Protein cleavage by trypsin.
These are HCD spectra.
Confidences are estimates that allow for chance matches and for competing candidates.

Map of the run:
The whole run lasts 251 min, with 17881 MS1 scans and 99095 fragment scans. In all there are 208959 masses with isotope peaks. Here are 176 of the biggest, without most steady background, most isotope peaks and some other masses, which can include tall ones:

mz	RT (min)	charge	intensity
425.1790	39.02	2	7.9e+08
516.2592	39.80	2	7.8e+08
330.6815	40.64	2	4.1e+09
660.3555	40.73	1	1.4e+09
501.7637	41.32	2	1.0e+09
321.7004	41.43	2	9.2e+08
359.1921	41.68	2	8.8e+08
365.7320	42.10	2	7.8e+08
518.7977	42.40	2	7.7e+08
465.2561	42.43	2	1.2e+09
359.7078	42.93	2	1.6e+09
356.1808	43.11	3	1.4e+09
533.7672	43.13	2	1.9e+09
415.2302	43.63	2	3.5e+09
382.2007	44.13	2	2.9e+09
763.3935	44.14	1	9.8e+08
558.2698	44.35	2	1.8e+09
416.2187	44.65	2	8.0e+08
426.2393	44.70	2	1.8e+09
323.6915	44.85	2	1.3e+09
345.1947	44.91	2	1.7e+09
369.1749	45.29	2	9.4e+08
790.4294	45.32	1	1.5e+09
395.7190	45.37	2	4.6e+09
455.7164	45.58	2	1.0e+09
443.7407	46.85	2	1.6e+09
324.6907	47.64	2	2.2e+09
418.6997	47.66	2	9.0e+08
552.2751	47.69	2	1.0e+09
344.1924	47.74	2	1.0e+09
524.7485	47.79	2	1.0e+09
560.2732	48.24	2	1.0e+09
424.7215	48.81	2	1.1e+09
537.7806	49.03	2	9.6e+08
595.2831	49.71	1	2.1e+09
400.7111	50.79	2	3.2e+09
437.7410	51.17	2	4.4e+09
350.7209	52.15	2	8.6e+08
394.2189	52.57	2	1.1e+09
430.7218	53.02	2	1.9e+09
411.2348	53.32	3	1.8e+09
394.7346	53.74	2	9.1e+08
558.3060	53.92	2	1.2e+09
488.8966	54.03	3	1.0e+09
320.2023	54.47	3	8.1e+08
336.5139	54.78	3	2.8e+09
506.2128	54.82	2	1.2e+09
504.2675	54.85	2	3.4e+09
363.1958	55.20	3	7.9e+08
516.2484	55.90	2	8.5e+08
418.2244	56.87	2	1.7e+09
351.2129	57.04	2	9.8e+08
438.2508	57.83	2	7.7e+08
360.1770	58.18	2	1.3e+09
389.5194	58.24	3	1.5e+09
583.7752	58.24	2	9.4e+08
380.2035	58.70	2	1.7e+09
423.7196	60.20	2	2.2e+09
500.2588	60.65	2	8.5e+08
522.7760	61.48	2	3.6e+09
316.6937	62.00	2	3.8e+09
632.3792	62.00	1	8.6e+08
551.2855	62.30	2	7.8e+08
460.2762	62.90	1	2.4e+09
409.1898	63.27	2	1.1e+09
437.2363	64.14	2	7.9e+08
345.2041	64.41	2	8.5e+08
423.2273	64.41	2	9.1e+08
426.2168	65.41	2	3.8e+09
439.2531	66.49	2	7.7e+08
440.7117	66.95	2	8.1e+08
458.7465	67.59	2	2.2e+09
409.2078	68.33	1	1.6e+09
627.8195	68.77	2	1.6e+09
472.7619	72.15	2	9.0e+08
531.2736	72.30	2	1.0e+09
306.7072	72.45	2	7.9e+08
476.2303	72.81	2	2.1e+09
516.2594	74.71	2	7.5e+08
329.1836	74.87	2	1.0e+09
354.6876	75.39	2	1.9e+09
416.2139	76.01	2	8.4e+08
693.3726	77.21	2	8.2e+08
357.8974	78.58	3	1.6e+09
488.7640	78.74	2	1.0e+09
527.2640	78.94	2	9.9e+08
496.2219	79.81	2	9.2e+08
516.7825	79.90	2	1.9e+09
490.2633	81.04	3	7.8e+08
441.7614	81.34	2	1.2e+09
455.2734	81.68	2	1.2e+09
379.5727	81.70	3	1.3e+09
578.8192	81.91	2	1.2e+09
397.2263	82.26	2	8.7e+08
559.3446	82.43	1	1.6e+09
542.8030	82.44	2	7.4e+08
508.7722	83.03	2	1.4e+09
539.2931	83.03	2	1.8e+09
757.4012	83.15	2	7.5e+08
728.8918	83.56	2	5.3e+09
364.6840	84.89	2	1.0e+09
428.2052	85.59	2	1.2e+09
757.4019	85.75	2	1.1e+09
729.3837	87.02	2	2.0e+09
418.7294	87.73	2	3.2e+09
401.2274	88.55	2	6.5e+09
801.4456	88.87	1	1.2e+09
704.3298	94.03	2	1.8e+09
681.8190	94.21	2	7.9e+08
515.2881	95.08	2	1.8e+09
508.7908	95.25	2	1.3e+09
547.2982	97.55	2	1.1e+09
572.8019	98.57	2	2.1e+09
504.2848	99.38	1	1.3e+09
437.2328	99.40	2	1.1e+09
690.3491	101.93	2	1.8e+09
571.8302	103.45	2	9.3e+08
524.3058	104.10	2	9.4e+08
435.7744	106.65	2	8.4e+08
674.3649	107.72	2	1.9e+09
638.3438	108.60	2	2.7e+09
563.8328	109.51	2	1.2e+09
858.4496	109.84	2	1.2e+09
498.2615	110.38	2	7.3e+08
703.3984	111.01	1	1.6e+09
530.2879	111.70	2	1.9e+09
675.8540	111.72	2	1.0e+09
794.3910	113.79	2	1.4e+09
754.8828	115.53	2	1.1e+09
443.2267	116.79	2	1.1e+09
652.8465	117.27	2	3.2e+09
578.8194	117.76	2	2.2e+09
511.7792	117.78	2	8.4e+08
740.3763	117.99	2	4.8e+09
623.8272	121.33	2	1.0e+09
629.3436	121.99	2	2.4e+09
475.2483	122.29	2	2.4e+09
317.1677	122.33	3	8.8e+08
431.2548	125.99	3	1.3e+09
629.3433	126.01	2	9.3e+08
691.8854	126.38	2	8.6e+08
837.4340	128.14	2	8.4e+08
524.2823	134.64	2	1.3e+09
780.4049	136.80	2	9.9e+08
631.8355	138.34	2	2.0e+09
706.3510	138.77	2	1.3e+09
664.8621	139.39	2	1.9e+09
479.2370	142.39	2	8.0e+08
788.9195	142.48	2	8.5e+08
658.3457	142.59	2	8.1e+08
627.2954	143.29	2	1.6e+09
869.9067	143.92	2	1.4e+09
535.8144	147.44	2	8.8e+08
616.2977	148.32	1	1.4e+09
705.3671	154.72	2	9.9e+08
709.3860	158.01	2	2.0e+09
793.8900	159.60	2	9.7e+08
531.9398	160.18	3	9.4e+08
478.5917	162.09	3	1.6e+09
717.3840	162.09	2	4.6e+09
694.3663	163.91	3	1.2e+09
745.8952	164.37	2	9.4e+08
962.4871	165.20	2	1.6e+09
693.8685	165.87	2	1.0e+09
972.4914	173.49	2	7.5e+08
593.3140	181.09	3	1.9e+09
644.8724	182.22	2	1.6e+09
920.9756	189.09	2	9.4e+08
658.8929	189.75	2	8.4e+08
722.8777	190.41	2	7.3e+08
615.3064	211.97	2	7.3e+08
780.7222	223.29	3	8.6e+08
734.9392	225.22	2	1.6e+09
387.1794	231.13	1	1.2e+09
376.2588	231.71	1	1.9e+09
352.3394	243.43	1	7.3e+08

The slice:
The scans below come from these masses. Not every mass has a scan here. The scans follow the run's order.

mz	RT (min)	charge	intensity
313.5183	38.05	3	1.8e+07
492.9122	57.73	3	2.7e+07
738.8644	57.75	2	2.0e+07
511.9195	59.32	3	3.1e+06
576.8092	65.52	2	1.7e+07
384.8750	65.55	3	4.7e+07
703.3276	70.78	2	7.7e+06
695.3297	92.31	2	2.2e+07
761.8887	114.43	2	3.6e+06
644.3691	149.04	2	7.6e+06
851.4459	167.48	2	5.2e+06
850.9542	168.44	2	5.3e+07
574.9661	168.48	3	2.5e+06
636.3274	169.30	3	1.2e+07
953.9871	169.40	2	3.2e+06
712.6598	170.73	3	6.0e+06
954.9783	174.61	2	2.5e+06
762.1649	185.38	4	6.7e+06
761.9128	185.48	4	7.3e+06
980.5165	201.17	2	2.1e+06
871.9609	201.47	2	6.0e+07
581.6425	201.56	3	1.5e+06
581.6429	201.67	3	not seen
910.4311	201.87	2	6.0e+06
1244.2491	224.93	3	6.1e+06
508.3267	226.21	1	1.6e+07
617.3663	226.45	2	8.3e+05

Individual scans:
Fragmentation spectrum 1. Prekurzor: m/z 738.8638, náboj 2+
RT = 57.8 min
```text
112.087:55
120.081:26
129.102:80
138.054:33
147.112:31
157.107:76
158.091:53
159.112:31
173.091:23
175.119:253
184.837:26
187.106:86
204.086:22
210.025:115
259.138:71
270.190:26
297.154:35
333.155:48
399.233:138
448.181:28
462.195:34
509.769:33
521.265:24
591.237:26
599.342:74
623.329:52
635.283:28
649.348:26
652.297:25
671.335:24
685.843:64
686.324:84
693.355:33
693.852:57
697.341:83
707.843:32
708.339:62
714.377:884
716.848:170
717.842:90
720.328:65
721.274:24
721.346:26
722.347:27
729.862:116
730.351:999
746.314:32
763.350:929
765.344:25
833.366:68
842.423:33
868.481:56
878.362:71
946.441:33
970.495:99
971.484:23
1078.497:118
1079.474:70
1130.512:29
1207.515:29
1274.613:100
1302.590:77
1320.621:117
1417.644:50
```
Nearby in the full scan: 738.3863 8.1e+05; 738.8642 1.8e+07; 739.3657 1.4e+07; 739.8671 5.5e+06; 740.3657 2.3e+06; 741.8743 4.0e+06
Fragment annotation:
| m/z | ion |
|---|---|
| 175.12 | y1 |
| 635.28 | y5 |
| 763.35 | y6 |
| 878.36 | y7 |
| 1078.50 | y9 |
| 1207.52 | y10 |
| 1320.62 | y11 |
| 270.19 | b2 |
| 399.23 | b3 |
| 599.34 | b5 |
| 714.38 | b6 |
| 842.42 | b7 |
| 970.50 | b8 |
| 1130.51 | b9 |
| 1302.59 | b11 |
| 157.11 | y1-H2O |
| 158.09 | y1-NH3 |
| 259.14 | y2-NH3 |
| 746.31 | y6-NH3 |
| 652.30 | y11-NH3^2+ |
| 697.34 | b6-NH3 |
| 1274.61 | a11 |
| 729.86 | parent-H2O^2+ |
| 730.35 | parent-NH3^2+ |
| 173.09 | int AT |
| 112.09 | Imm-R-NH3 |
Peptide matches: {"RLETVDQQC[+57.0215]ATR": "99%"}

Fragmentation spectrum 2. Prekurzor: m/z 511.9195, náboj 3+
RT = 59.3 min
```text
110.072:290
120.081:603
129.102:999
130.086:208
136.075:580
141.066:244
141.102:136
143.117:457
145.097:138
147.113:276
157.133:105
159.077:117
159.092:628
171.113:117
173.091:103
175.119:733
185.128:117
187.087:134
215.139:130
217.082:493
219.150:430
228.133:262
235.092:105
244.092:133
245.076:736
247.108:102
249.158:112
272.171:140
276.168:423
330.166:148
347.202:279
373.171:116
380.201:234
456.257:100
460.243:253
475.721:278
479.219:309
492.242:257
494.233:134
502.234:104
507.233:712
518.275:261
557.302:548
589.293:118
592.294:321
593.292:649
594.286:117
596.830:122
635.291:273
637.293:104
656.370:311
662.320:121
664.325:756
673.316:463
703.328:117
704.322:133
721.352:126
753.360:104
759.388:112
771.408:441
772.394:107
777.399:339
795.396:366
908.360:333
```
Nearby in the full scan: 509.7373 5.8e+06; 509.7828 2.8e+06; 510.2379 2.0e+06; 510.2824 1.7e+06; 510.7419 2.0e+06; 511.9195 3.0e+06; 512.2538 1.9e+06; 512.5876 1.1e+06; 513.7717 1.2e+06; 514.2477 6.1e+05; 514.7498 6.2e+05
Compared with scan 1, the neutral mass is about 57.02 Da heavier. The peaks in common include that scan's y1 and y5. Moved by the same mass: that scan's b3 to 456.26, b5 to 656.37, b6 to 771.41.
Fragment annotation:
| m/z | ion |
|---|---|
| 175.12 | y1 |
| 276.17 | y2 |
| 347.20 | y3 |
| 507.23 | y4 |
| 635.29 | y5 |
| 456.26 | b3 |
| 557.30 | b4 |
| 656.37 | b5 |
| 771.41 | b6 |
| 594.29 | b9^2+ |
| 373.17 | y6-H2O^2+ |
| 330.17 | int ETV |
Peptide matches: {"[+57.0215]-RLETVDQQC[+57.0215]ATR": "60%", "RLE[+57.0215]TVDQQC[+57.0215]ATR": "10%"}

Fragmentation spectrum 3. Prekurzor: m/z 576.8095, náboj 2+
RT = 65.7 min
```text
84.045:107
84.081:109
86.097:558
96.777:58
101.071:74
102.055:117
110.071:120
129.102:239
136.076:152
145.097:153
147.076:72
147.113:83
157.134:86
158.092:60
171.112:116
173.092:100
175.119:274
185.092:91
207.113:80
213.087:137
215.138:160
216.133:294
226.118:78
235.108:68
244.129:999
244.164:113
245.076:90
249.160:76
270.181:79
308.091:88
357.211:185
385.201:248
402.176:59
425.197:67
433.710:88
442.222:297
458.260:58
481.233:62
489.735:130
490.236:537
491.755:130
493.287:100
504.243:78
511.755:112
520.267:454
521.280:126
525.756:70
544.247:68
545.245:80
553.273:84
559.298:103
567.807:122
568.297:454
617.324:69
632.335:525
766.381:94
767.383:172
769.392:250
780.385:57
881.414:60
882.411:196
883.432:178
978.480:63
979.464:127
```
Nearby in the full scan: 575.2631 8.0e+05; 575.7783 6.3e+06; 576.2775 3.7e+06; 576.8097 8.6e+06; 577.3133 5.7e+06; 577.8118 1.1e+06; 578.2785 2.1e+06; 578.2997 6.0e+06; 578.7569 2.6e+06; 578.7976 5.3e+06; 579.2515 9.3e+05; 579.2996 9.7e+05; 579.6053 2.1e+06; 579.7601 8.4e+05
Fragment annotation:
| m/z | ion |
|---|---|
| 175.12 | y1 |
| 632.34 | y6 |
| 769.39 | y7 |
| 385.20 | y7^2+ |
| 883.43 | y8 |
| 442.22 | y8^2+ |
| 491.76 | y9^2+ |
| 520.27 | y10^2+ |
| 171.11 | b2 |
| 270.18 | b3 |
| 521.28 | b5 |
| 158.09 | y1-NH3 |
| 433.71 | y8-NH3^2+ |
| 511.76 | y10-NH3^2+ |
| 493.29 | a5 |
| 567.81 | parent-H2O^2+ |
| 568.30 | parent-NH3^2+ |
| 84.05 | Imm-E-H2O |
| 86.10 | Imm-L/I |
| 102.06 | Imm-E |
| 110.07 | Imm-H |
Peptide matches: {"IGVNHGSLAER": "99%"}

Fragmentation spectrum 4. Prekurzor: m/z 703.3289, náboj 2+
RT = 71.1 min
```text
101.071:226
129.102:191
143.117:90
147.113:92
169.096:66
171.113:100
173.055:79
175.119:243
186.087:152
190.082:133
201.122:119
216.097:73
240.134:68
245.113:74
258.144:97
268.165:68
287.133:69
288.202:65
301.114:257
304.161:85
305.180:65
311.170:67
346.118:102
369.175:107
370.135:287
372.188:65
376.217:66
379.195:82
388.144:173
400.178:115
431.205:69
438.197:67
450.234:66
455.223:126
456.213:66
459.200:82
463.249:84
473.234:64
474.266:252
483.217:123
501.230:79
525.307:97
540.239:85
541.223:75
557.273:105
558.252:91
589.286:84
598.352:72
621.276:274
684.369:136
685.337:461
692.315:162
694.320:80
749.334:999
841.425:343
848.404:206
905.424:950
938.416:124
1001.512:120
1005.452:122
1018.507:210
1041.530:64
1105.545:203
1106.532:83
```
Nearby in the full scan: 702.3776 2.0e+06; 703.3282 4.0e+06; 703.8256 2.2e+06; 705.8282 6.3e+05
Fragment annotation:
| m/z | ion |
|---|---|
| 175.12 | y1 |
| 621.28 | y5 |
| 692.32 | y6 |
| 749.33 | y7 |
| 848.40 | y8 |
| 905.42 | y9 |
| 1018.51 | y10 |
| 1105.55 | y11 |
| 173.06 | b2 |
| 301.11 | b3 |
| 388.14 | b4 |
| 501.23 | b5 |
| 558.25 | b6 |
| 685.34 | y7-CH4SO |
| 841.43 | y9-CH4SO |
| 370.14 | b4-H2O |
| 483.22 | b5-H2O |
| 540.24 | b6-H2O |
| 541.22 | b6-NH3 |
| 473.23 | a5 |
| 694.32 | parent-H2O^2+ |
| 143.12 | int LG-CO |
| 171.11 | int LG |
| 186.09 | int GQ |
| 201.12 | int SL |
| 216.10 | int QS |
| 240.13 | int SLG-H2O |
| 258.14 | int SLG |
| 101.07 | Imm-Q |
Peptide matches: {"DGQSLGVGAGQM[+15.9949]NR": "99%"}

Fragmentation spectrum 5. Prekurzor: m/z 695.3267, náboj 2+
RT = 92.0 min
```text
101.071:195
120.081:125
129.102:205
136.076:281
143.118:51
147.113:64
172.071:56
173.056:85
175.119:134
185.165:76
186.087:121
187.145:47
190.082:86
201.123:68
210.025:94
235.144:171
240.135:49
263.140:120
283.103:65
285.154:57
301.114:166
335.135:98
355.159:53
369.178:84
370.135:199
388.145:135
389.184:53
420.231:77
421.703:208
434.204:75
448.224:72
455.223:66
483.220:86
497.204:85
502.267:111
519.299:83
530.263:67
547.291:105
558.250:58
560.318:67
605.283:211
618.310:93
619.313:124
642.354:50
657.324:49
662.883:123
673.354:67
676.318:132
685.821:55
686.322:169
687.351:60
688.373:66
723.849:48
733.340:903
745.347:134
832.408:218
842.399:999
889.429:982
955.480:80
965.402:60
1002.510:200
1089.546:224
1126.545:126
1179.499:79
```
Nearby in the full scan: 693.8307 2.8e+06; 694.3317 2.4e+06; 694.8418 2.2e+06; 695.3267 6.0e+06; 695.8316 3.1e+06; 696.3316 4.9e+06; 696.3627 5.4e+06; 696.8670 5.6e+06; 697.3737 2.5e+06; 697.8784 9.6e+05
Compared with scan 4, the neutral mass is about 16.00 Da lighter. Recurring here: scan 4's b2, b3, b4, b6 and y1. Moved by the same mass: scan 4's y5 to 605.28, y6 to 676.32, y7 to 733.34, y8 to 832.41, y9 to 889.43.
Fragment annotation:
| m/z | ion |
|---|---|
| 175.12 | y1 |
| 605.28 | y5 |
| 676.32 | y6 |
| 733.34 | y7 |
| 832.41 | y8 |
| 889.43 | y9 |
| 1002.51 | y10 |
| 1089.55 | y11 |
| 173.06 | b2 |
| 301.11 | b3 |
| 388.15 | b4 |
| 558.25 | b6 |
| 657.32 | b7 |
| 842.40 | b10 |
| 283.10 | b3-H2O |
| 370.14 | b4-H2O |
| 483.22 | b5-H2O |
| 686.32 | parent-H2O^2+ |
| 186.09 | int GQ |
| 201.12 | int SL |
| 285.15 | int GVGA |
| 101.07 | Imm-Q |
Peptide matches: {"DGQSLGVGAGQMNR": "90%"}

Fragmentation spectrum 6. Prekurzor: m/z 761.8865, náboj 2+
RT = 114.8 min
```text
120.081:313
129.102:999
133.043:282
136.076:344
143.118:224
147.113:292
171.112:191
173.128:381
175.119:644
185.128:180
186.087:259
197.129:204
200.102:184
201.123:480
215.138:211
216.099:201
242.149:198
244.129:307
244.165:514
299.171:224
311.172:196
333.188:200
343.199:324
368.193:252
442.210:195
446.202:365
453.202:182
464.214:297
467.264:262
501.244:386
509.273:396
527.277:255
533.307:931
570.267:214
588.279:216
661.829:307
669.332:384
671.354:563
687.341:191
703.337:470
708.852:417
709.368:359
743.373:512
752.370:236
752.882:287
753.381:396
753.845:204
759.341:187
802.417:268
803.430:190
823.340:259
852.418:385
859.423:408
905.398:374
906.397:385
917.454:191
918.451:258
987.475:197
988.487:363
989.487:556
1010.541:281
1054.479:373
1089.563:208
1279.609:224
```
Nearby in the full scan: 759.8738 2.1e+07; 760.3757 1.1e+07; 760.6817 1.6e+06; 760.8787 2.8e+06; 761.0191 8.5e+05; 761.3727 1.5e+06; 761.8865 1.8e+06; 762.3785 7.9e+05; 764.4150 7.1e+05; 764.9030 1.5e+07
Fragment annotation:
| m/z | ion |
|---|---|
| 147.11 | y1 |
| 244.17 | y2 |
| 671.35 | y6 |
| 661.83 | y13^2+ |
| 201.12 | b2 |
| 852.42 | b9 |
| 1279.61 | b13 |
| 129.10 | y1-H2O |
| 709.37 | y14-H2O^2+ |
| 173.13 | a2 |
| 752.88 | parent-H2O^2+ |
| 753.38 | parent-NH3^2+ |
| 216.10 | int GSA |
| 133.04 | Imm-C(cam) |
Peptide matches: {"SLGSAADHLPVC[+57.0215]APK": "90%"}

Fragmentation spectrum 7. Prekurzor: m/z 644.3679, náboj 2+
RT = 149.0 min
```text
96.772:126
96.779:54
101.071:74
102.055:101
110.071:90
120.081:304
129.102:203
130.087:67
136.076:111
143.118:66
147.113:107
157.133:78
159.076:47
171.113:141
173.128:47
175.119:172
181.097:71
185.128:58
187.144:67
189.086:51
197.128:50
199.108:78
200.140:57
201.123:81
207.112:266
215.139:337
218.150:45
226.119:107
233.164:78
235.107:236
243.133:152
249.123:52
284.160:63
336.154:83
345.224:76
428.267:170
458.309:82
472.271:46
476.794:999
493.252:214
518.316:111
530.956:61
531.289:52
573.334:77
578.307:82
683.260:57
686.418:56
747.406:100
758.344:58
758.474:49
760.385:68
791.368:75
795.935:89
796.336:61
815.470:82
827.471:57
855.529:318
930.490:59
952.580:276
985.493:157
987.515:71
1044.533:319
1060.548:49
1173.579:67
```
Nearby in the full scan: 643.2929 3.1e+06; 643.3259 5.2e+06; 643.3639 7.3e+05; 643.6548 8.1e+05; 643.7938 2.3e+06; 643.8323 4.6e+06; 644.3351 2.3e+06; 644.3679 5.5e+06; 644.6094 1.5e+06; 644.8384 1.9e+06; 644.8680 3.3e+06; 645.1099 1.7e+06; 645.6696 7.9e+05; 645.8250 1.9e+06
Fragment annotation:
| m/z | ion |
|---|---|
| 147.11 | y1 |
| 815.47 | y9 |
| 159.08 | b2 |
| 472.27 | b5 |
| 686.42 | b7 |
| 129.10 | y1-H2O |
| 130.09 | y1-NH3 |
Peptide matches: {"GTLTVITGPSGVGK with an M+1 precursor": "20%", "GTVTIISGPTGVGK with an M+1 precursor": "15%"}

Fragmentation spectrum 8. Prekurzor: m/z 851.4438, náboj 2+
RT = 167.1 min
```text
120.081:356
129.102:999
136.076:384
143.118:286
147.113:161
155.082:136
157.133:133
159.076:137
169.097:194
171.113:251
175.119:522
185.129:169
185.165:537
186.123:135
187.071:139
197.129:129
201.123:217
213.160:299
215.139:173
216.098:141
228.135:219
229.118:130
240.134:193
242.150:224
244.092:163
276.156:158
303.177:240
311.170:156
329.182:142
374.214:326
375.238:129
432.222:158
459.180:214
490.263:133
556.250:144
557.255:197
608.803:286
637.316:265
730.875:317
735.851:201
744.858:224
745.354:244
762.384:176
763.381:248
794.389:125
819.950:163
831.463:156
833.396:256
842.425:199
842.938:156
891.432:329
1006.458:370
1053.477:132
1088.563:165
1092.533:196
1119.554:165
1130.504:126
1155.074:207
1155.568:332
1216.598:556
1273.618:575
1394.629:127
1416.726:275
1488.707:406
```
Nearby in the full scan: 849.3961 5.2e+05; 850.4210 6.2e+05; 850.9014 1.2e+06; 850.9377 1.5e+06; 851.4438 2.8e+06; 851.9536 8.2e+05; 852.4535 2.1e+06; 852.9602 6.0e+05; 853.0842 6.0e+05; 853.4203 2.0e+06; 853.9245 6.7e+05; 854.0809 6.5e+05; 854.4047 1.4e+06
Fragment annotation:
| m/z | ion |
|---|---|
| 175.12 | y1 |
| 375.24 | y3 |
| 490.26 | y4 |
| 763.38 | y6 |
| 1092.53 | y9 |
| 730.88 | y13^2+ |
| 171.11 | b2 |
| 242.15 | b3 |
| 143.12 | a2 |
| 842.94 | parent-NH3^2+ |
Peptide matches: {"VAAPASLDTLC[+57.0215]IN[+0.9840]SIR": "70%"}

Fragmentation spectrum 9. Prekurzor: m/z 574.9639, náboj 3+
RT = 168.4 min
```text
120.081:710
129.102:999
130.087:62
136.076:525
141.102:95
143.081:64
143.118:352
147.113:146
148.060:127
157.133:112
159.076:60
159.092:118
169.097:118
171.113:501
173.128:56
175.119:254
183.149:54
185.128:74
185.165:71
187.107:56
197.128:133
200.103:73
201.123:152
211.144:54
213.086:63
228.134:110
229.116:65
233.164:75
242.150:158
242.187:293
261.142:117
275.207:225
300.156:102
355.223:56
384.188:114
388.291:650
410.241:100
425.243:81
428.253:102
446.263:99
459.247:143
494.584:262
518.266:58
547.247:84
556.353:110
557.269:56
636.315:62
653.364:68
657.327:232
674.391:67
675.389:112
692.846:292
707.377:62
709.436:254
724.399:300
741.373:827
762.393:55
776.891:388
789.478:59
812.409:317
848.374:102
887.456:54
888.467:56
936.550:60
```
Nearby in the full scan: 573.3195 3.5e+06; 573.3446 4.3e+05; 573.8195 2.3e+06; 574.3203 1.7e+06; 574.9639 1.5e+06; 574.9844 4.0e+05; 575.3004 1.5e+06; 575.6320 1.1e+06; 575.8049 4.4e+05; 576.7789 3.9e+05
Fragment annotation:
| m/z | ion |
|---|---|
| 175.12 | y1 |
| 762.39 | y6 |
| 557.27 | y9^2+ |
| 657.33 | y11^2+ |
| 692.85 | y12^2+ |
| 741.37 | y13^2+ |
| 494.58 | y13^3+ |
| 776.89 | y14^2+ |
| 518.27 | y14^3+ |
| 812.41 | y15^2+ |
| 171.11 | b2 |
| 242.15 | b3 |
| 410.24 | b5 |
| 143.12 | a2 |
| 428.25 | int INSI |
Peptide matches: {"VAAPASLDTLC[+57.0215]INSIR with a sodium ion in place of a proton (+21.982 Da); the site is not settled": "90%"}

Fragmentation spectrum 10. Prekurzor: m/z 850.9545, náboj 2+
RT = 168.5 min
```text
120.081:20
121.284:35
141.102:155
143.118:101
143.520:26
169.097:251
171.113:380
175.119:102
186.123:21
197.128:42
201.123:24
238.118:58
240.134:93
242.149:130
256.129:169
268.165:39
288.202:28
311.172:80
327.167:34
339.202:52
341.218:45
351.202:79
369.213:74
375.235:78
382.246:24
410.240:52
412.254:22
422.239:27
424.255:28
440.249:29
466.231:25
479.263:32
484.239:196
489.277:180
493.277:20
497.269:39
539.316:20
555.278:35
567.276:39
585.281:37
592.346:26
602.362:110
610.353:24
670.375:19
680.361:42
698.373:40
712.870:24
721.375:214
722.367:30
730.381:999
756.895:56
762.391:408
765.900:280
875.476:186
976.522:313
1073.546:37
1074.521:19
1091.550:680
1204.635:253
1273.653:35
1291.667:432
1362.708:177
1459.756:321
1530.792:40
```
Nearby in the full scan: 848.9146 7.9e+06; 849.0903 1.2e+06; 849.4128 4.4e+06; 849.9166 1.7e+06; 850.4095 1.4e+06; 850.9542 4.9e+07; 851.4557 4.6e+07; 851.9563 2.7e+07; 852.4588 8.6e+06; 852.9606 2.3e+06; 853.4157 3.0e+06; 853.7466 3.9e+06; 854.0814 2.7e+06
Relative to scan 9, this peptide measures about 21.98 Da lighter. The peaks in common include that scan's b2, b3, b5, y1 and y6. Moved by the same mass, divided by the ion's charge: scan 9's y13^2+ to 730.38, y14^2+ to 765.90.
Fragment annotation:
| m/z | ion |
|---|---|
| 175.12 | y1 |
| 288.20 | y2 |
| 375.24 | y3 |
| 489.28 | y4 |
| 602.36 | y5 |
| 762.39 | y6 |
| 875.48 | y7 |
| 976.52 | y8 |
| 1091.55 | y9 |
| 1204.64 | y10 |
| 1291.67 | y11 |
| 1362.71 | y12 |
| 1459.76 | y13 |
| 730.38 | y13^2+ |
| 1530.79 | y14 |
| 765.90 | y14^2+ |
| 171.11 | b2 |
| 242.15 | b3 |
| 339.20 | b4 |
| 410.24 | b5 |
| 497.27 | b6 |
| 610.35 | b7 |
| 1073.55 | y9-H2O |
| 1074.52 | y9-NH3 |
| 1273.65 | y11-H2O |
| 721.38 | y13-H2O^2+ |
| 756.90 | y14-H2O^2+ |
| 479.26 | b6-H2O |
| 592.35 | b7-H2O |
| 143.12 | a2 |
| 382.25 | a5 |
| 141.10 | int AP-CO |
| 169.10 | int AP |
| 201.12 | int SL |
| 238.12 | int PAS-H2O |
| 240.13 | int AAP |
| 256.13 | int PAS |
| 311.17 | int AAPA |
| 327.17 | int APAS |
| 369.21 | int PASL |
| 484.24 | int PASLD |
Peptide matches: {"VAAPASLDTLC[+57.0215]INSIR": "99%"}

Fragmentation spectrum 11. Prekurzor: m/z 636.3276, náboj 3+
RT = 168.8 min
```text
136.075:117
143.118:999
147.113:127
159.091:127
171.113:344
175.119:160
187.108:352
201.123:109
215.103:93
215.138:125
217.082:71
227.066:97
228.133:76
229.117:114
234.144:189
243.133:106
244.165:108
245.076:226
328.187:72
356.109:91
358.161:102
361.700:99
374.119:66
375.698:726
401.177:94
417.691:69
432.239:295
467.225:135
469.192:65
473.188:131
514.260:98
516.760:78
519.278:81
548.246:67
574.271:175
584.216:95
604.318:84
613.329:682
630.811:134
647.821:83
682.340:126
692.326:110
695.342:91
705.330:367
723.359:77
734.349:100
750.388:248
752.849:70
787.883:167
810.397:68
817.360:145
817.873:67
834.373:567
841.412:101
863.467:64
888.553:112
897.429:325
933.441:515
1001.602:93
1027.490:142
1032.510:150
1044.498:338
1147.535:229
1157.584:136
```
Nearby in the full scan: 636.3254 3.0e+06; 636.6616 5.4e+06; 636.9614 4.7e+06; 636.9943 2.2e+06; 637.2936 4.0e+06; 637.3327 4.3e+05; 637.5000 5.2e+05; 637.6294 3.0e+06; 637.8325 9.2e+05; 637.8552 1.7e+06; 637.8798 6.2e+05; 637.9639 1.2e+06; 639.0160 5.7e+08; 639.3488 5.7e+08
Fragment annotation:
| m/z | ion |
|---|---|
| 147.11 | y1 |
| 234.14 | y2 |
| 519.28 | y5 |
| 682.34 | y6 |
| 810.40 | y7 |
| 897.43 | y8 |
| 1044.50 | y9 |
| 1157.58 | y10 |
| 647.82 | y11^2+ |
| 401.18 | b3 |
| 514.26 | b4 |
| 613.33 | b5 |
| 750.39 | b6 |
| 375.70 | b6^2+ |
| 863.47 | b7 |
| 432.24 | b7^2+ |
| 723.36 | b12^2+ |
| 787.88 | b13^2+ |
| 604.32 | b10-H2O^2+ |
| 328.19 | int DLV |
| 358.16 | int EDL |
| 136.08 | Imm-Y |
Peptide matches: {"REDLVHLFSQYGEVSK": "99%"}

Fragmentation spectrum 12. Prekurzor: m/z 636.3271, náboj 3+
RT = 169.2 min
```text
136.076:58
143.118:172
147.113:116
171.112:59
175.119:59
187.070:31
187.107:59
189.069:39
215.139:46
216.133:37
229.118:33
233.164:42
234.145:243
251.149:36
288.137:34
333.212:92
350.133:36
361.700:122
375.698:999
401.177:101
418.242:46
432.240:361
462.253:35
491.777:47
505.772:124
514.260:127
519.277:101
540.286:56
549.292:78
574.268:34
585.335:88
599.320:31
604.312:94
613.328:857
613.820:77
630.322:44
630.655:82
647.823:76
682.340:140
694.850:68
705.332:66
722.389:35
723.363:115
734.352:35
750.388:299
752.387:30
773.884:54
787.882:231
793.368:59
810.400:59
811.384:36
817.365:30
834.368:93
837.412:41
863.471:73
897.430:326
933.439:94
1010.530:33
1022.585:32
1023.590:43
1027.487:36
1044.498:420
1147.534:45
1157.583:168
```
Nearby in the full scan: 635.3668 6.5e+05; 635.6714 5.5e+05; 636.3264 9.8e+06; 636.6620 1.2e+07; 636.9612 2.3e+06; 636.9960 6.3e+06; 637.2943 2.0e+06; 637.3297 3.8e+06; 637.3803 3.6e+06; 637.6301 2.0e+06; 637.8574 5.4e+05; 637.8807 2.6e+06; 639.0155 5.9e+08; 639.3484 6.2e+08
The same precursor as scan 11 and at about the same time. Shared peaks include scan 11's y2, y5, y6, y7, y8, y9, y10 and y11^2+.
Fragment annotation:
| m/z | ion |
|---|---|
| 147.11 | y1 |
| 234.15 | y2 |
| 333.21 | y3 |
| 462.25 | y4 |
| 519.28 | y5 |
| 682.34 | y6 |
| 810.40 | y7 |
| 897.43 | y8 |
| 1044.50 | y9 |
| 1157.58 | y10 |
| 647.82 | y11^2+ |
| 401.18 | b3 |
| 514.26 | b4 |
| 613.33 | b5 |
| 750.39 | b6 |
| 375.70 | b6^2+ |
| 863.47 | b7 |
| 432.24 | b7^2+ |
| 505.77 | b8^2+ |
| 549.29 | b9^2+ |
| 694.85 | b11^2+ |
| 723.36 | b12^2+ |
| 787.88 | b13^2+ |
| 837.41 | b14^2+ |
| 216.13 | y2-H2O |
| 793.37 | y7-NH3 |
| 540.29 | b9-H2O^2+ |
| 604.31 | b10-H2O^2+ |
| 585.34 | a5 |
| 722.39 | a6 |
| 630.32 | parent-H2O^3+ |
| 630.66 | parent-NH3^3+ |
| 187.07 | int GE |
| 187.11 | int VS |
| 229.12 | int DL |
| 251.15 | int HL |
| 350.13 | int YGE |
| 136.08 | Imm-Y |
Peptide matches: {"REDLVHLFSQYGEVSK": "99%"}

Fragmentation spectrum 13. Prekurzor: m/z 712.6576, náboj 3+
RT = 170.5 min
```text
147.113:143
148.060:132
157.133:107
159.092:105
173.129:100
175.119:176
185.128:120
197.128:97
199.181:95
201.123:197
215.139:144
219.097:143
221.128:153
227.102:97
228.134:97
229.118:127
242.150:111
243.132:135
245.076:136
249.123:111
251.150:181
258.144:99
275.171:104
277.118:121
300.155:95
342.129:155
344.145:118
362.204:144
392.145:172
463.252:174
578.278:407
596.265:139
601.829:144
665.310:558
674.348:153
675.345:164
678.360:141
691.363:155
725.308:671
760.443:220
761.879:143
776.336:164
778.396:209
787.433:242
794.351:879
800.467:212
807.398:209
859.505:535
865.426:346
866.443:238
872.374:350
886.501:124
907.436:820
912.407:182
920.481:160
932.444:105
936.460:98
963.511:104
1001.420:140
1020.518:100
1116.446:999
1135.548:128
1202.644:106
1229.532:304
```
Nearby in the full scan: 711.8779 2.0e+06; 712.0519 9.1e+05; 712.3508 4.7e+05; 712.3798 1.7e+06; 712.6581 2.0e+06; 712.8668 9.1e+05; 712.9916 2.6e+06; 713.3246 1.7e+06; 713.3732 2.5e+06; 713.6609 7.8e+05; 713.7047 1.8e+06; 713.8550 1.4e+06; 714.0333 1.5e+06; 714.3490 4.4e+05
Fragment annotation:
| m/z | ion |
|---|---|
| 147.11 | y1 |
| 275.17 | y2 |
| 362.20 | y3 |
| 463.25 | y4 |
| 578.28 | y5 |
| 665.31 | y6 |
| 794.35 | y7 |
| 907.44 | y8 |
| 1020.52 | y9 |
| 1135.55 | y10 |
| 251.15 | b2 |
| 596.27 | b5 |
| 725.31 | b6 |
| 872.37 | b7 |
| 1001.42 | b8 |
| 1116.45 | b9 |
| 1229.53 | b10 |
| 258.14 | y2-NH3 |
| 776.34 | y7-H2O |
| 197.13 | int IT-H2O |
| 201.12 | int DI-CO |
| 215.14 | int IT |
| 229.12 | int DI |
| 243.13 | int LE |
| 245.08 | int DE |
| 249.12 | int EF-CO |
| 277.12 | int EF |
| 392.15 | int FED |
Peptide matches: {"HITDEEFEDILESDTSQK": "99%"}

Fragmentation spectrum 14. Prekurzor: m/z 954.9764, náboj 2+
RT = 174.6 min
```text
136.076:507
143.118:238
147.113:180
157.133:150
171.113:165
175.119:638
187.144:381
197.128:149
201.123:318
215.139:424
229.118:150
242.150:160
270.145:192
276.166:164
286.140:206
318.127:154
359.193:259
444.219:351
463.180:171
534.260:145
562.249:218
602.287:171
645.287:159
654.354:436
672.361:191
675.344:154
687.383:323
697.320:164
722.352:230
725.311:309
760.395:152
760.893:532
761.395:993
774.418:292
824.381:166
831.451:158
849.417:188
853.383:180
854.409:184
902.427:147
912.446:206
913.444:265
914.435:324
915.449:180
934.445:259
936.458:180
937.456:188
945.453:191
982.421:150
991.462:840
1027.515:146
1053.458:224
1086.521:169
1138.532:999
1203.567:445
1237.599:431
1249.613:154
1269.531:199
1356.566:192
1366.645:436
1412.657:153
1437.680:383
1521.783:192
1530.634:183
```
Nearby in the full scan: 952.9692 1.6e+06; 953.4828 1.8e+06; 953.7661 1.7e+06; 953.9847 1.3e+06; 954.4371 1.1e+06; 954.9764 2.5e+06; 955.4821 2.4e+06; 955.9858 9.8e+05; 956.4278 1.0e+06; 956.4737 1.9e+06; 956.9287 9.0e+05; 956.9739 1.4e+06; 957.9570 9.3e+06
Fragment annotation:
| m/z | ion |
|---|---|
| 175.12 | y1 |
| 276.17 | y2 |
| 687.38 | y6 |
| 774.42 | y7 |
| 934.45 | y8 |
| 991.46 | y9 |
| 1138.53 | y10 |
| 1237.60 | y11 |
| 1366.65 | y12 |
| 1437.68 | y13 |
| 359.19 | b4 |
| 672.36 | b7 |
| 270.15 | b3-H2O |
| 654.35 | b7-H2O |
Peptide matches: {"STVALAEVFGC[+57.0215]SPNTVTR": "99%"}

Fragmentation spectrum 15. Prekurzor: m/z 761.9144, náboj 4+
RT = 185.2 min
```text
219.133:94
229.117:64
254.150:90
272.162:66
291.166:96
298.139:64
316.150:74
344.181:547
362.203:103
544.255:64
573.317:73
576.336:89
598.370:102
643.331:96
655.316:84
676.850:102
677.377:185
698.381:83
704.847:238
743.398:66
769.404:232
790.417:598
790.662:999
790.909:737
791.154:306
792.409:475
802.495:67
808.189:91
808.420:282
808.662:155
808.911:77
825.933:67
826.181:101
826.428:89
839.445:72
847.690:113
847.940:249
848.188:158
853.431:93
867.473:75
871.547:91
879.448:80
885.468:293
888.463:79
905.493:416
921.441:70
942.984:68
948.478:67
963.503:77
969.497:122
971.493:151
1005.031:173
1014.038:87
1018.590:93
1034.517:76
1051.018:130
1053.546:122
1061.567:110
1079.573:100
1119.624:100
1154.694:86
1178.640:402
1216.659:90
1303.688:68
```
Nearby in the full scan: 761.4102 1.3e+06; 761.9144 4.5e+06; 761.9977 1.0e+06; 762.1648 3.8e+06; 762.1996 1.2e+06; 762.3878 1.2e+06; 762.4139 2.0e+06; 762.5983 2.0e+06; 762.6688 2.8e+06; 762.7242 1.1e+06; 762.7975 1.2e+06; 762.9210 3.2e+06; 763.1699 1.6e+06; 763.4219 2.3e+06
Fragment annotation:
| m/z | ion |
|---|---|
| 291.17 | y3 |
| 362.20 | y4 |
| 576.34 | y6 |
| 677.38 | y7 |
| 792.41 | y8 |
| 905.49 | y9 |
| 1119.62 | y11 |
| 316.15 | b3 |
| 544.26 | b5 |
| 643.33 | b6 |
| 963.50 | b18^2+ |
| 1014.04 | b19^2+ |
| 888.46 | y9-NH3 |
| 1079.57 | y21-NH3^2+ |
| 298.14 | b3-H2O |
| 1005.03 | b19-H2O^2+ |
| 1061.57 | b20-H2O^2+ |
| 254.15 | int ASI-H2O |
| 272.16 | int ASI |
Peptide matches: {"VSEVEVVKLENAKDNASITLLDTTIASGK": "90%"}

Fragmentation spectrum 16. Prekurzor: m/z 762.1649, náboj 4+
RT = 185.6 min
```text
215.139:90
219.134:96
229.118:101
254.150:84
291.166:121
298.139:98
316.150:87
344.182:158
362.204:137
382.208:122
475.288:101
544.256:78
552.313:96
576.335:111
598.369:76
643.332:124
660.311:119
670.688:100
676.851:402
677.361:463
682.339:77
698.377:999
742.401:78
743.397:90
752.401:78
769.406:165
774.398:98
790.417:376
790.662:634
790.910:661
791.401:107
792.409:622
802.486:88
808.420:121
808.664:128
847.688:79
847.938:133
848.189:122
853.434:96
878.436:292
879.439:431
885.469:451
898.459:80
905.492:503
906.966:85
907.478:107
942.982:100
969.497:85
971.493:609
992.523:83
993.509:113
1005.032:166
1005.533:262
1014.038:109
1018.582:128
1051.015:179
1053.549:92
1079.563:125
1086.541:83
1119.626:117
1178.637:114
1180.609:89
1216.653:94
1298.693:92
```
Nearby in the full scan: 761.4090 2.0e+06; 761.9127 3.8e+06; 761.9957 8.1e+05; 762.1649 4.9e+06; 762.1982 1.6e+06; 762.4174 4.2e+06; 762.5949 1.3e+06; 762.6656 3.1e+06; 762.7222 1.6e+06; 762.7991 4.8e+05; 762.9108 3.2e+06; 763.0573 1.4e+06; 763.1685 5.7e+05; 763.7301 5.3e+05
Fragment annotation:
| m/z | ion |
|---|---|
| 291.17 | y3 |
| 362.20 | y4 |
| 475.29 | y5 |
| 576.34 | y6 |
| 792.41 | y8 |
| 905.49 | y9 |
| 1018.58 | y10 |
| 1119.63 | y11 |
| 316.15 | b3 |
| 544.26 | b5 |
| 643.33 | b6 |
| 742.40 | b7 |
| 906.97 | b17^2+ |
| 1014.04 | b19^2+ |
| 774.40 | y8-H2O |
| 1079.56 | y21-NH3^2+ |
| 298.14 | b3-H2O |
| 898.46 | b17-NH3^2+ |
| 1005.03 | b19-H2O^2+ |
| 1005.53 | b19-NH3^2+ |
Peptide matches: {"VSEVEVVKLENAKDNASITLLDTTIASGK with an M+1 precursor": "90%"}

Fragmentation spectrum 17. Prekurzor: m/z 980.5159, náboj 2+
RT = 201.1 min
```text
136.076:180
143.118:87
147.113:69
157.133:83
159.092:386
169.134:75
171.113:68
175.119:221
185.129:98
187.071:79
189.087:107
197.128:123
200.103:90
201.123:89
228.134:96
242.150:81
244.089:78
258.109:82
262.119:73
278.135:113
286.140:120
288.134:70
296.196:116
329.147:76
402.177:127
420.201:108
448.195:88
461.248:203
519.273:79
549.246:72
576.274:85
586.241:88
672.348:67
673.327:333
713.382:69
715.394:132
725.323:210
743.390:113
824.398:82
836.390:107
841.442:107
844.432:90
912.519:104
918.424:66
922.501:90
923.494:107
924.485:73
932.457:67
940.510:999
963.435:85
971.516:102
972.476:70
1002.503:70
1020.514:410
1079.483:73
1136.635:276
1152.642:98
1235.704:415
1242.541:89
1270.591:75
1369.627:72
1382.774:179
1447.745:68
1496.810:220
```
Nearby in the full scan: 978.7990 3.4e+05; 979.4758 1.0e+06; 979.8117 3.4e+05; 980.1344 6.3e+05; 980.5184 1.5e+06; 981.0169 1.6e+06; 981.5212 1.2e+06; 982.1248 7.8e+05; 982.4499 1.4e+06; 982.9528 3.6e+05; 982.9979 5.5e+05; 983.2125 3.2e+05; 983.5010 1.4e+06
Fragment annotation:
| m/z | ion |
|---|---|
| 278.14 | y3 |
| 725.32 | y7 |
| 824.40 | y8 |
| 1020.51 | y10 |
| 713.38 | b6 |
| 841.44 | b7 |
| 940.51 | b8 |
| 1136.64 | b10 |
| 1235.70 | b11 |
| 1382.77 | b12 |
| 1496.81 | b14 |
| 1002.50 | y10-H2O |
| 922.50 | b8-H2O |
| 923.49 | b8-NH3 |
| 912.52 | a8 |
| 971.52 | parent-H2O^2+ |
| 169.13 | int VP-CO |
| 189.09 | int TS |
| 197.13 | int VP |
| 228.13 | int QV |
| 262.12 | int FGG |
| 288.13 | int WT |
| 296.20 | int VPV |
| 402.18 | int GGWT |
| 448.20 | int FGGW |
| 159.09 | Imm-W |
Peptide matches: {"KLIDQDQVPVVFGGWTSA": "90%"}

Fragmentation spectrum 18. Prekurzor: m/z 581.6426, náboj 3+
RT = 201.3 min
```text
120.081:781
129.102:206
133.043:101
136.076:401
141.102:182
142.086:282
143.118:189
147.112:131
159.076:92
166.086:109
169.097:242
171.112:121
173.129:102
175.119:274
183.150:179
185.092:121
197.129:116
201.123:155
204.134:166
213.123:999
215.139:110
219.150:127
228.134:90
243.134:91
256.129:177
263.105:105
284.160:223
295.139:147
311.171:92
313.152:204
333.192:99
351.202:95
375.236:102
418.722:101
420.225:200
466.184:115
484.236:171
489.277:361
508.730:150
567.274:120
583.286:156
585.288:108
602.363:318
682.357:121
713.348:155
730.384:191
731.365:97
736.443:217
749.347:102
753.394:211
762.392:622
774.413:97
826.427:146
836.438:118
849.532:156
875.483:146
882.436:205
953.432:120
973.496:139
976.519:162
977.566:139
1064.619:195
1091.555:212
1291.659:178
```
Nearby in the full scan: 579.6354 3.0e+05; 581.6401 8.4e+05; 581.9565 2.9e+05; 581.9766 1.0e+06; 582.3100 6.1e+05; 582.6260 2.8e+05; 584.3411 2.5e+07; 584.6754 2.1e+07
Compared with scan 10, this peptide measures about 42.01 Da heavier. The peaks in common include that scan's y4, y5, y6, y7, y8, y9, y11 and y13^2+. Moved by the same mass: that scan's b2 to 213.12, b3 to 284.16.
Fragment annotation:
| m/z | ion |
|---|---|
| 175.12 | y1 |
| 375.24 | y3 |
| 489.28 | y4 |
| 602.36 | y5 |
| 762.39 | y6 |
| 875.48 | y7 |
| 976.52 | y8 |
| 1091.56 | y9 |
| 1291.66 | y11 |
| 730.38 | y13^2+ |
| 142.09 | b1 |
| 213.12 | b2 |
| 284.16 | b3 |
| 256.13 | int PAS |
| 311.17 | int AAPA |
| 484.24 | int PASLD |
| 585.29 | int PASLDT |
| 133.04 | Imm-C(cam) |
Peptide matches: {"[+42.0106]-VAAPASLDTLC[+57.0215]INSIR": "99%"}

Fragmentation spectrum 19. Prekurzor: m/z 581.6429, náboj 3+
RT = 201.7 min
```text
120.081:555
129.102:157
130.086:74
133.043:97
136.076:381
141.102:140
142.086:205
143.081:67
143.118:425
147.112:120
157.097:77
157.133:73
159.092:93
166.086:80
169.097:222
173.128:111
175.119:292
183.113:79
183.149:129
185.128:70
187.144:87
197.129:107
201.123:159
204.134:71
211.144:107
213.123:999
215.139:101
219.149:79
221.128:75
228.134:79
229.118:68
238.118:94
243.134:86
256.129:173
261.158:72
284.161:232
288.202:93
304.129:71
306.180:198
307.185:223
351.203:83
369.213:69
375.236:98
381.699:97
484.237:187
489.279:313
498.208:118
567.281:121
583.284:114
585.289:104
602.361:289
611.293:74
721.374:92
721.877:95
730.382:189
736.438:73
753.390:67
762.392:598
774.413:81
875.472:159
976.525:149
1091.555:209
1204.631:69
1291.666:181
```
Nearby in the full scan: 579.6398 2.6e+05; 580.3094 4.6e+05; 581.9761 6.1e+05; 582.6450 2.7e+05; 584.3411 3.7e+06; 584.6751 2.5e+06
Same precursor as scan 18 and at about the same time. Recurring here: scan 18's y4, y5, y6, y7, y8, y9, y11 and y13^2+.
Fragment annotation:
| m/z | ion |
|---|---|
| 175.12 | y1 |
| 288.20 | y2 |
| 375.24 | y3 |
| 489.28 | y4 |
| 602.36 | y5 |
| 762.39 | y6 |
| 381.70 | y6^2+ |
| 875.47 | y7 |
| 976.53 | y8 |
| 1091.56 | y9 |
| 1204.63 | y10 |
| 1291.67 | y11 |
| 730.38 | y13^2+ |
| 142.09 | b1 |
| 213.12 | b2 |
| 284.16 | b3 |
| 721.37 | y13-H2O^2+ |
| 185.13 | a2 |
| 141.10 | int AP-CO |
| 143.08 | int AA |
| 169.10 | int AP |
| 173.13 | int SL-CO |
| 183.11 | int SL-H2O |
| 187.14 | int TL-CO |
| 197.13 | int TL-H2O |
| 201.12 | int SL |
| 215.14 | int TL |
| 228.13 | int IN |
| 229.12 | int LD |
| 238.12 | int PAS-H2O |
| 256.13 | int PAS |
| 369.21 | int PASL |
| 484.24 | int PASLD |
| 585.29 | int PASLDT |
| 133.04 | Imm-C(cam) |
| 721.88 | y13-H2O^2+ isotope |
Peptide matches: {"[+42.0106]-VAAPASLDTLC[+57.0215]INSIR": "99%"}

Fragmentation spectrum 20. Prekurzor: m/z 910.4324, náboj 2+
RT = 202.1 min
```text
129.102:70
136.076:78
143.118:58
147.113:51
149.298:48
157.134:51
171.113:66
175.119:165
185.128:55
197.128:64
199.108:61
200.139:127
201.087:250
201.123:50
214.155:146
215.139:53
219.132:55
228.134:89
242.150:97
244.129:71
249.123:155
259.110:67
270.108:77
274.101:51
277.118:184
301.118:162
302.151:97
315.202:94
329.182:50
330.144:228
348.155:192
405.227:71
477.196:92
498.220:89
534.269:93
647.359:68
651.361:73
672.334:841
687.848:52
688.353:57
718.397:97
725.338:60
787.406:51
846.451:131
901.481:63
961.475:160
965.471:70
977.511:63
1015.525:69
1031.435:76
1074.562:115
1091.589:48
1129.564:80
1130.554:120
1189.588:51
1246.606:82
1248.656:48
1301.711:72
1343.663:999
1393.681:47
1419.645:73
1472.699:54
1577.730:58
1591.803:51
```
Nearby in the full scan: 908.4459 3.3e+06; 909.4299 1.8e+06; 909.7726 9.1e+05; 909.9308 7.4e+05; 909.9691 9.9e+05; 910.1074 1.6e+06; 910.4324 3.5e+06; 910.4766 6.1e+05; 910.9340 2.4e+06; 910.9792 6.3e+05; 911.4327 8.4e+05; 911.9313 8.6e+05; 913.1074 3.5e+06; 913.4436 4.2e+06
Fragment annotation:
| m/z | ion |
|---|---|
| 175.12 | y1 |
| 405.23 | y3 |
| 534.27 | y4 |
| 647.36 | y5 |
| 718.40 | y6 |
| 846.45 | y7 |
| 961.48 | y8 |
| 1074.56 | y9 |
| 1189.59 | y10 |
| 1246.61 | y11 |
| 1343.66 | y12 |
| 672.33 | y12^2+ |
| 1472.70 | y13 |
| 277.12 | b2 |
| 348.16 | b3 |
| 477.20 | b4 |
| 259.11 | b2-H2O |
| 330.14 | b3-H2O |
| 249.12 | a2 |
| 157.13 | int AL-CO |
| 185.13 | int AL |
| 201.09 | int AE |
| 270.11 | int PGD |
| 498.22 | int PGDLD |
Peptide matches: {"EFAEPGDLDQALEMVR": "99%"}

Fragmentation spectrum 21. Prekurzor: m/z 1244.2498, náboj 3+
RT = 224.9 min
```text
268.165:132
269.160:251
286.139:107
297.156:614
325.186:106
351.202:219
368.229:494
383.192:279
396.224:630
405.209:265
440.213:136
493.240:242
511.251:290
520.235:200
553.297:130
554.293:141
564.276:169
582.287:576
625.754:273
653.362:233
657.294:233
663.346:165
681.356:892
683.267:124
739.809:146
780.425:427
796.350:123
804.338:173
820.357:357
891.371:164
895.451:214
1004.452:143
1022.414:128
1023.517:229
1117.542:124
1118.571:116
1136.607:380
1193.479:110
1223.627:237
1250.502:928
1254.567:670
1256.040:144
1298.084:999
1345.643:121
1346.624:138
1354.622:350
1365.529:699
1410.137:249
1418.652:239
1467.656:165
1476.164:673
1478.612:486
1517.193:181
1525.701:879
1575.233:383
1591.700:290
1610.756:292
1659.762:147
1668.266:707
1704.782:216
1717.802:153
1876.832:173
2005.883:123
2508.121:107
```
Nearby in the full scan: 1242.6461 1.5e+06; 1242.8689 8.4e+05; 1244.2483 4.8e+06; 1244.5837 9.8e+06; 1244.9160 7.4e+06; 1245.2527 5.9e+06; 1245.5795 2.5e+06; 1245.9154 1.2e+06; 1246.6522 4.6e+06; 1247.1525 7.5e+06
Fragment annotation:
| m/z | ion |
|---|---|
| 405.21 | y3 |
| 520.24 | y4 |
| 657.29 | y5 |
| 820.36 | y6 |
| 1022.41 | y8 |
| 1193.48 | y10 |
| 1250.50 | y11 |
| 625.75 | y11^2+ |
| 1365.53 | y12 |
| 683.27 | y12^2+ |
| 1478.61 | y13 |
| 739.81 | y13^2+ |
| 1591.70 | y14 |
| 796.35 | y14^2+ |
| 1704.78 | y15 |
| 1876.83 | y17 |
| 2005.88 | y18 |
| 2508.12 | y22 |
| 1254.57 | y22^2+ |
| 1298.08 | y23^2+ |
| 1354.62 | y24^2+ |
| 1418.65 | y25^2+ |
| 1476.16 | y26^2+ |
| 1525.70 | y27^2+ |
| 1575.23 | y28^2+ |
| 1610.76 | y29^2+ |
| 1668.27 | y30^2+ |
| 1717.80 | y31^2+ |
| 297.16 | b4 |
| 396.22 | b5 |
| 511.25 | b6 |
| 582.29 | b7 |
| 681.36 | b8 |
| 780.43 | b9 |
| 895.45 | b10 |
| 1023.52 | b11 |
| 1136.61 | b12 |
| 1223.63 | b13 |
| 1410.14 | y25-NH3^2+ |
| 1467.66 | y26-NH3^2+ |
| 1517.19 | y27-NH3^2+ |
| 1659.76 | y30-NH3^2+ |
| 493.24 | b6-H2O |
| 564.28 | b7-H2O |
| 663.35 | b8-H2O |
| 1118.57 | b12-H2O |
| 269.16 | a4 |
| 368.23 | a5 |
| 554.29 | a7 |
| 653.36 | a8 |
| 268.17 | int PAV |
| 286.14 | int AVD |
| 325.19 | int GPAV |
| 383.19 | int PAVD |
| 553.30 | int PAVDAV |
Peptide matches: {"AGPAVDAVVDQISPYLEEGDLLIDGGNSDYHDTER": "99%"}

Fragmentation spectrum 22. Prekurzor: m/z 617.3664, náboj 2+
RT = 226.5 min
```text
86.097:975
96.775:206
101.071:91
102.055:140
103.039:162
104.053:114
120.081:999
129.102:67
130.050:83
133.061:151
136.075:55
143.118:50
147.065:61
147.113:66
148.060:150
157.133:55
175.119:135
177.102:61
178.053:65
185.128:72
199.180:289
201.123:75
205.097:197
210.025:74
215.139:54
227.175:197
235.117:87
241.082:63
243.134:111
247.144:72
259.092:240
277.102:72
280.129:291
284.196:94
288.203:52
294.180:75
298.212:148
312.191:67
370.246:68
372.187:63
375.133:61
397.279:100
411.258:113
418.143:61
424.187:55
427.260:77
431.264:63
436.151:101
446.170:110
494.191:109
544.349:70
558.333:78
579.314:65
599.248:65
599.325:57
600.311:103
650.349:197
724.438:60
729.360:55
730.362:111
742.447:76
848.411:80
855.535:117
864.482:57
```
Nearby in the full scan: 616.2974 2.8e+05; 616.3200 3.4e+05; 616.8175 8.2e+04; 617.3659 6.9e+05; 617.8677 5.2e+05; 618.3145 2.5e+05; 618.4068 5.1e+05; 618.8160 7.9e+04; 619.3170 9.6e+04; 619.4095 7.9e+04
Fragment annotation:
| m/z | ion |
|---|---|
| 133.06 | y2 |
| 280.13 | y3 |
| 227.18 | b2 |
| 298.21 | b3 |
| 397.28 | b4 |
| 544.35 | b5 |
| 742.45 | b7 |
| 855.54 | b8 |
| 724.44 | b7-H2O |
| 199.18 | a2 |
| 157.13 | int IA-CO |
| 177.10 | int FG-CO |
| 185.13 | int IA |
| 205.10 | int FG |
| 215.14 | int TL |
| 247.14 | int VF |
| 284.20 | int IAV |
| 294.18 | int PTL-H2O |
| 312.19 | int PTL |
| 411.26 | int PTLV |
| 431.26 | int IAVF |
| 86.10 | Imm-L/I |
| 120.08 | Imm-F |
Peptide matches: {"IIAVFPTLVFGG": "99%"}

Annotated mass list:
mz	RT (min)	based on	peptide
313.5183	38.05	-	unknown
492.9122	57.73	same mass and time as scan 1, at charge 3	RLETVDQQC[+57.0215]ATR
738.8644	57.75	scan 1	RLETVDQQC[+57.0215]ATR
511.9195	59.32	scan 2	[+57.0215]-RLETVDQQC[+57.0215]ATR (uncertain)
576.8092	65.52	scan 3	IGVNHGSLAER
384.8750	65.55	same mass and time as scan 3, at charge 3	IGVNHGSLAER
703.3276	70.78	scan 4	DGQSLGVGAGQM[+15.9949]NR
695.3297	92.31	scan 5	DGQSLGVGAGQMNR
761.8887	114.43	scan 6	SLGSAADHLPVC[+57.0215]APK
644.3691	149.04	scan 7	GTLTVITGPSGVGK with an M+1 precursor (only a guess)
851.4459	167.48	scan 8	VAAPASLDTLC[+57.0215]IN[+0.9840]SIR (uncertain)
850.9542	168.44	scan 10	VAAPASLDTLC[+57.0215]INSIR
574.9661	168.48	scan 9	VAAPASLDTLC[+57.0215]INSIR, carrying a sodium ion in place of a proton (+21.982 Da) at an undetermined site
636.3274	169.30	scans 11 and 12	REDLVHLFSQYGEVSK
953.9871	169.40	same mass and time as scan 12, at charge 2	REDLVHLFSQYGEVSK
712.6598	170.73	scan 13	HITDEEFEDILESDTSQK
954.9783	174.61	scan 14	STVALAEVFGC[+57.0215]SPNTVTR
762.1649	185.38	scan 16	VSEVEVVKLENAKDNASITLLDTTIASGK with an M+1 precursor
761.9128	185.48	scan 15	VSEVEVVKLENAKDNASITLLDTTIASGK
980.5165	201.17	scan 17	KLIDQDQVPVVFGGWTSA
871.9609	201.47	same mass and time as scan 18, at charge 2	[+42.0106]-VAAPASLDTLC[+57.0215]INSIR
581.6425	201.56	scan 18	[+42.0106]-VAAPASLDTLC[+57.0215]INSIR
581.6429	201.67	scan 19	[+42.0106]-VAAPASLDTLC[+57.0215]INSIR
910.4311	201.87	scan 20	EFAEPGDLDQALEMVR
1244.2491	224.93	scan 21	AGPAVDAVVDQISPYLEEGDLLIDGGNSDYHDTER
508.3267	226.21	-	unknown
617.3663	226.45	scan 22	IIAVFPTLVFGG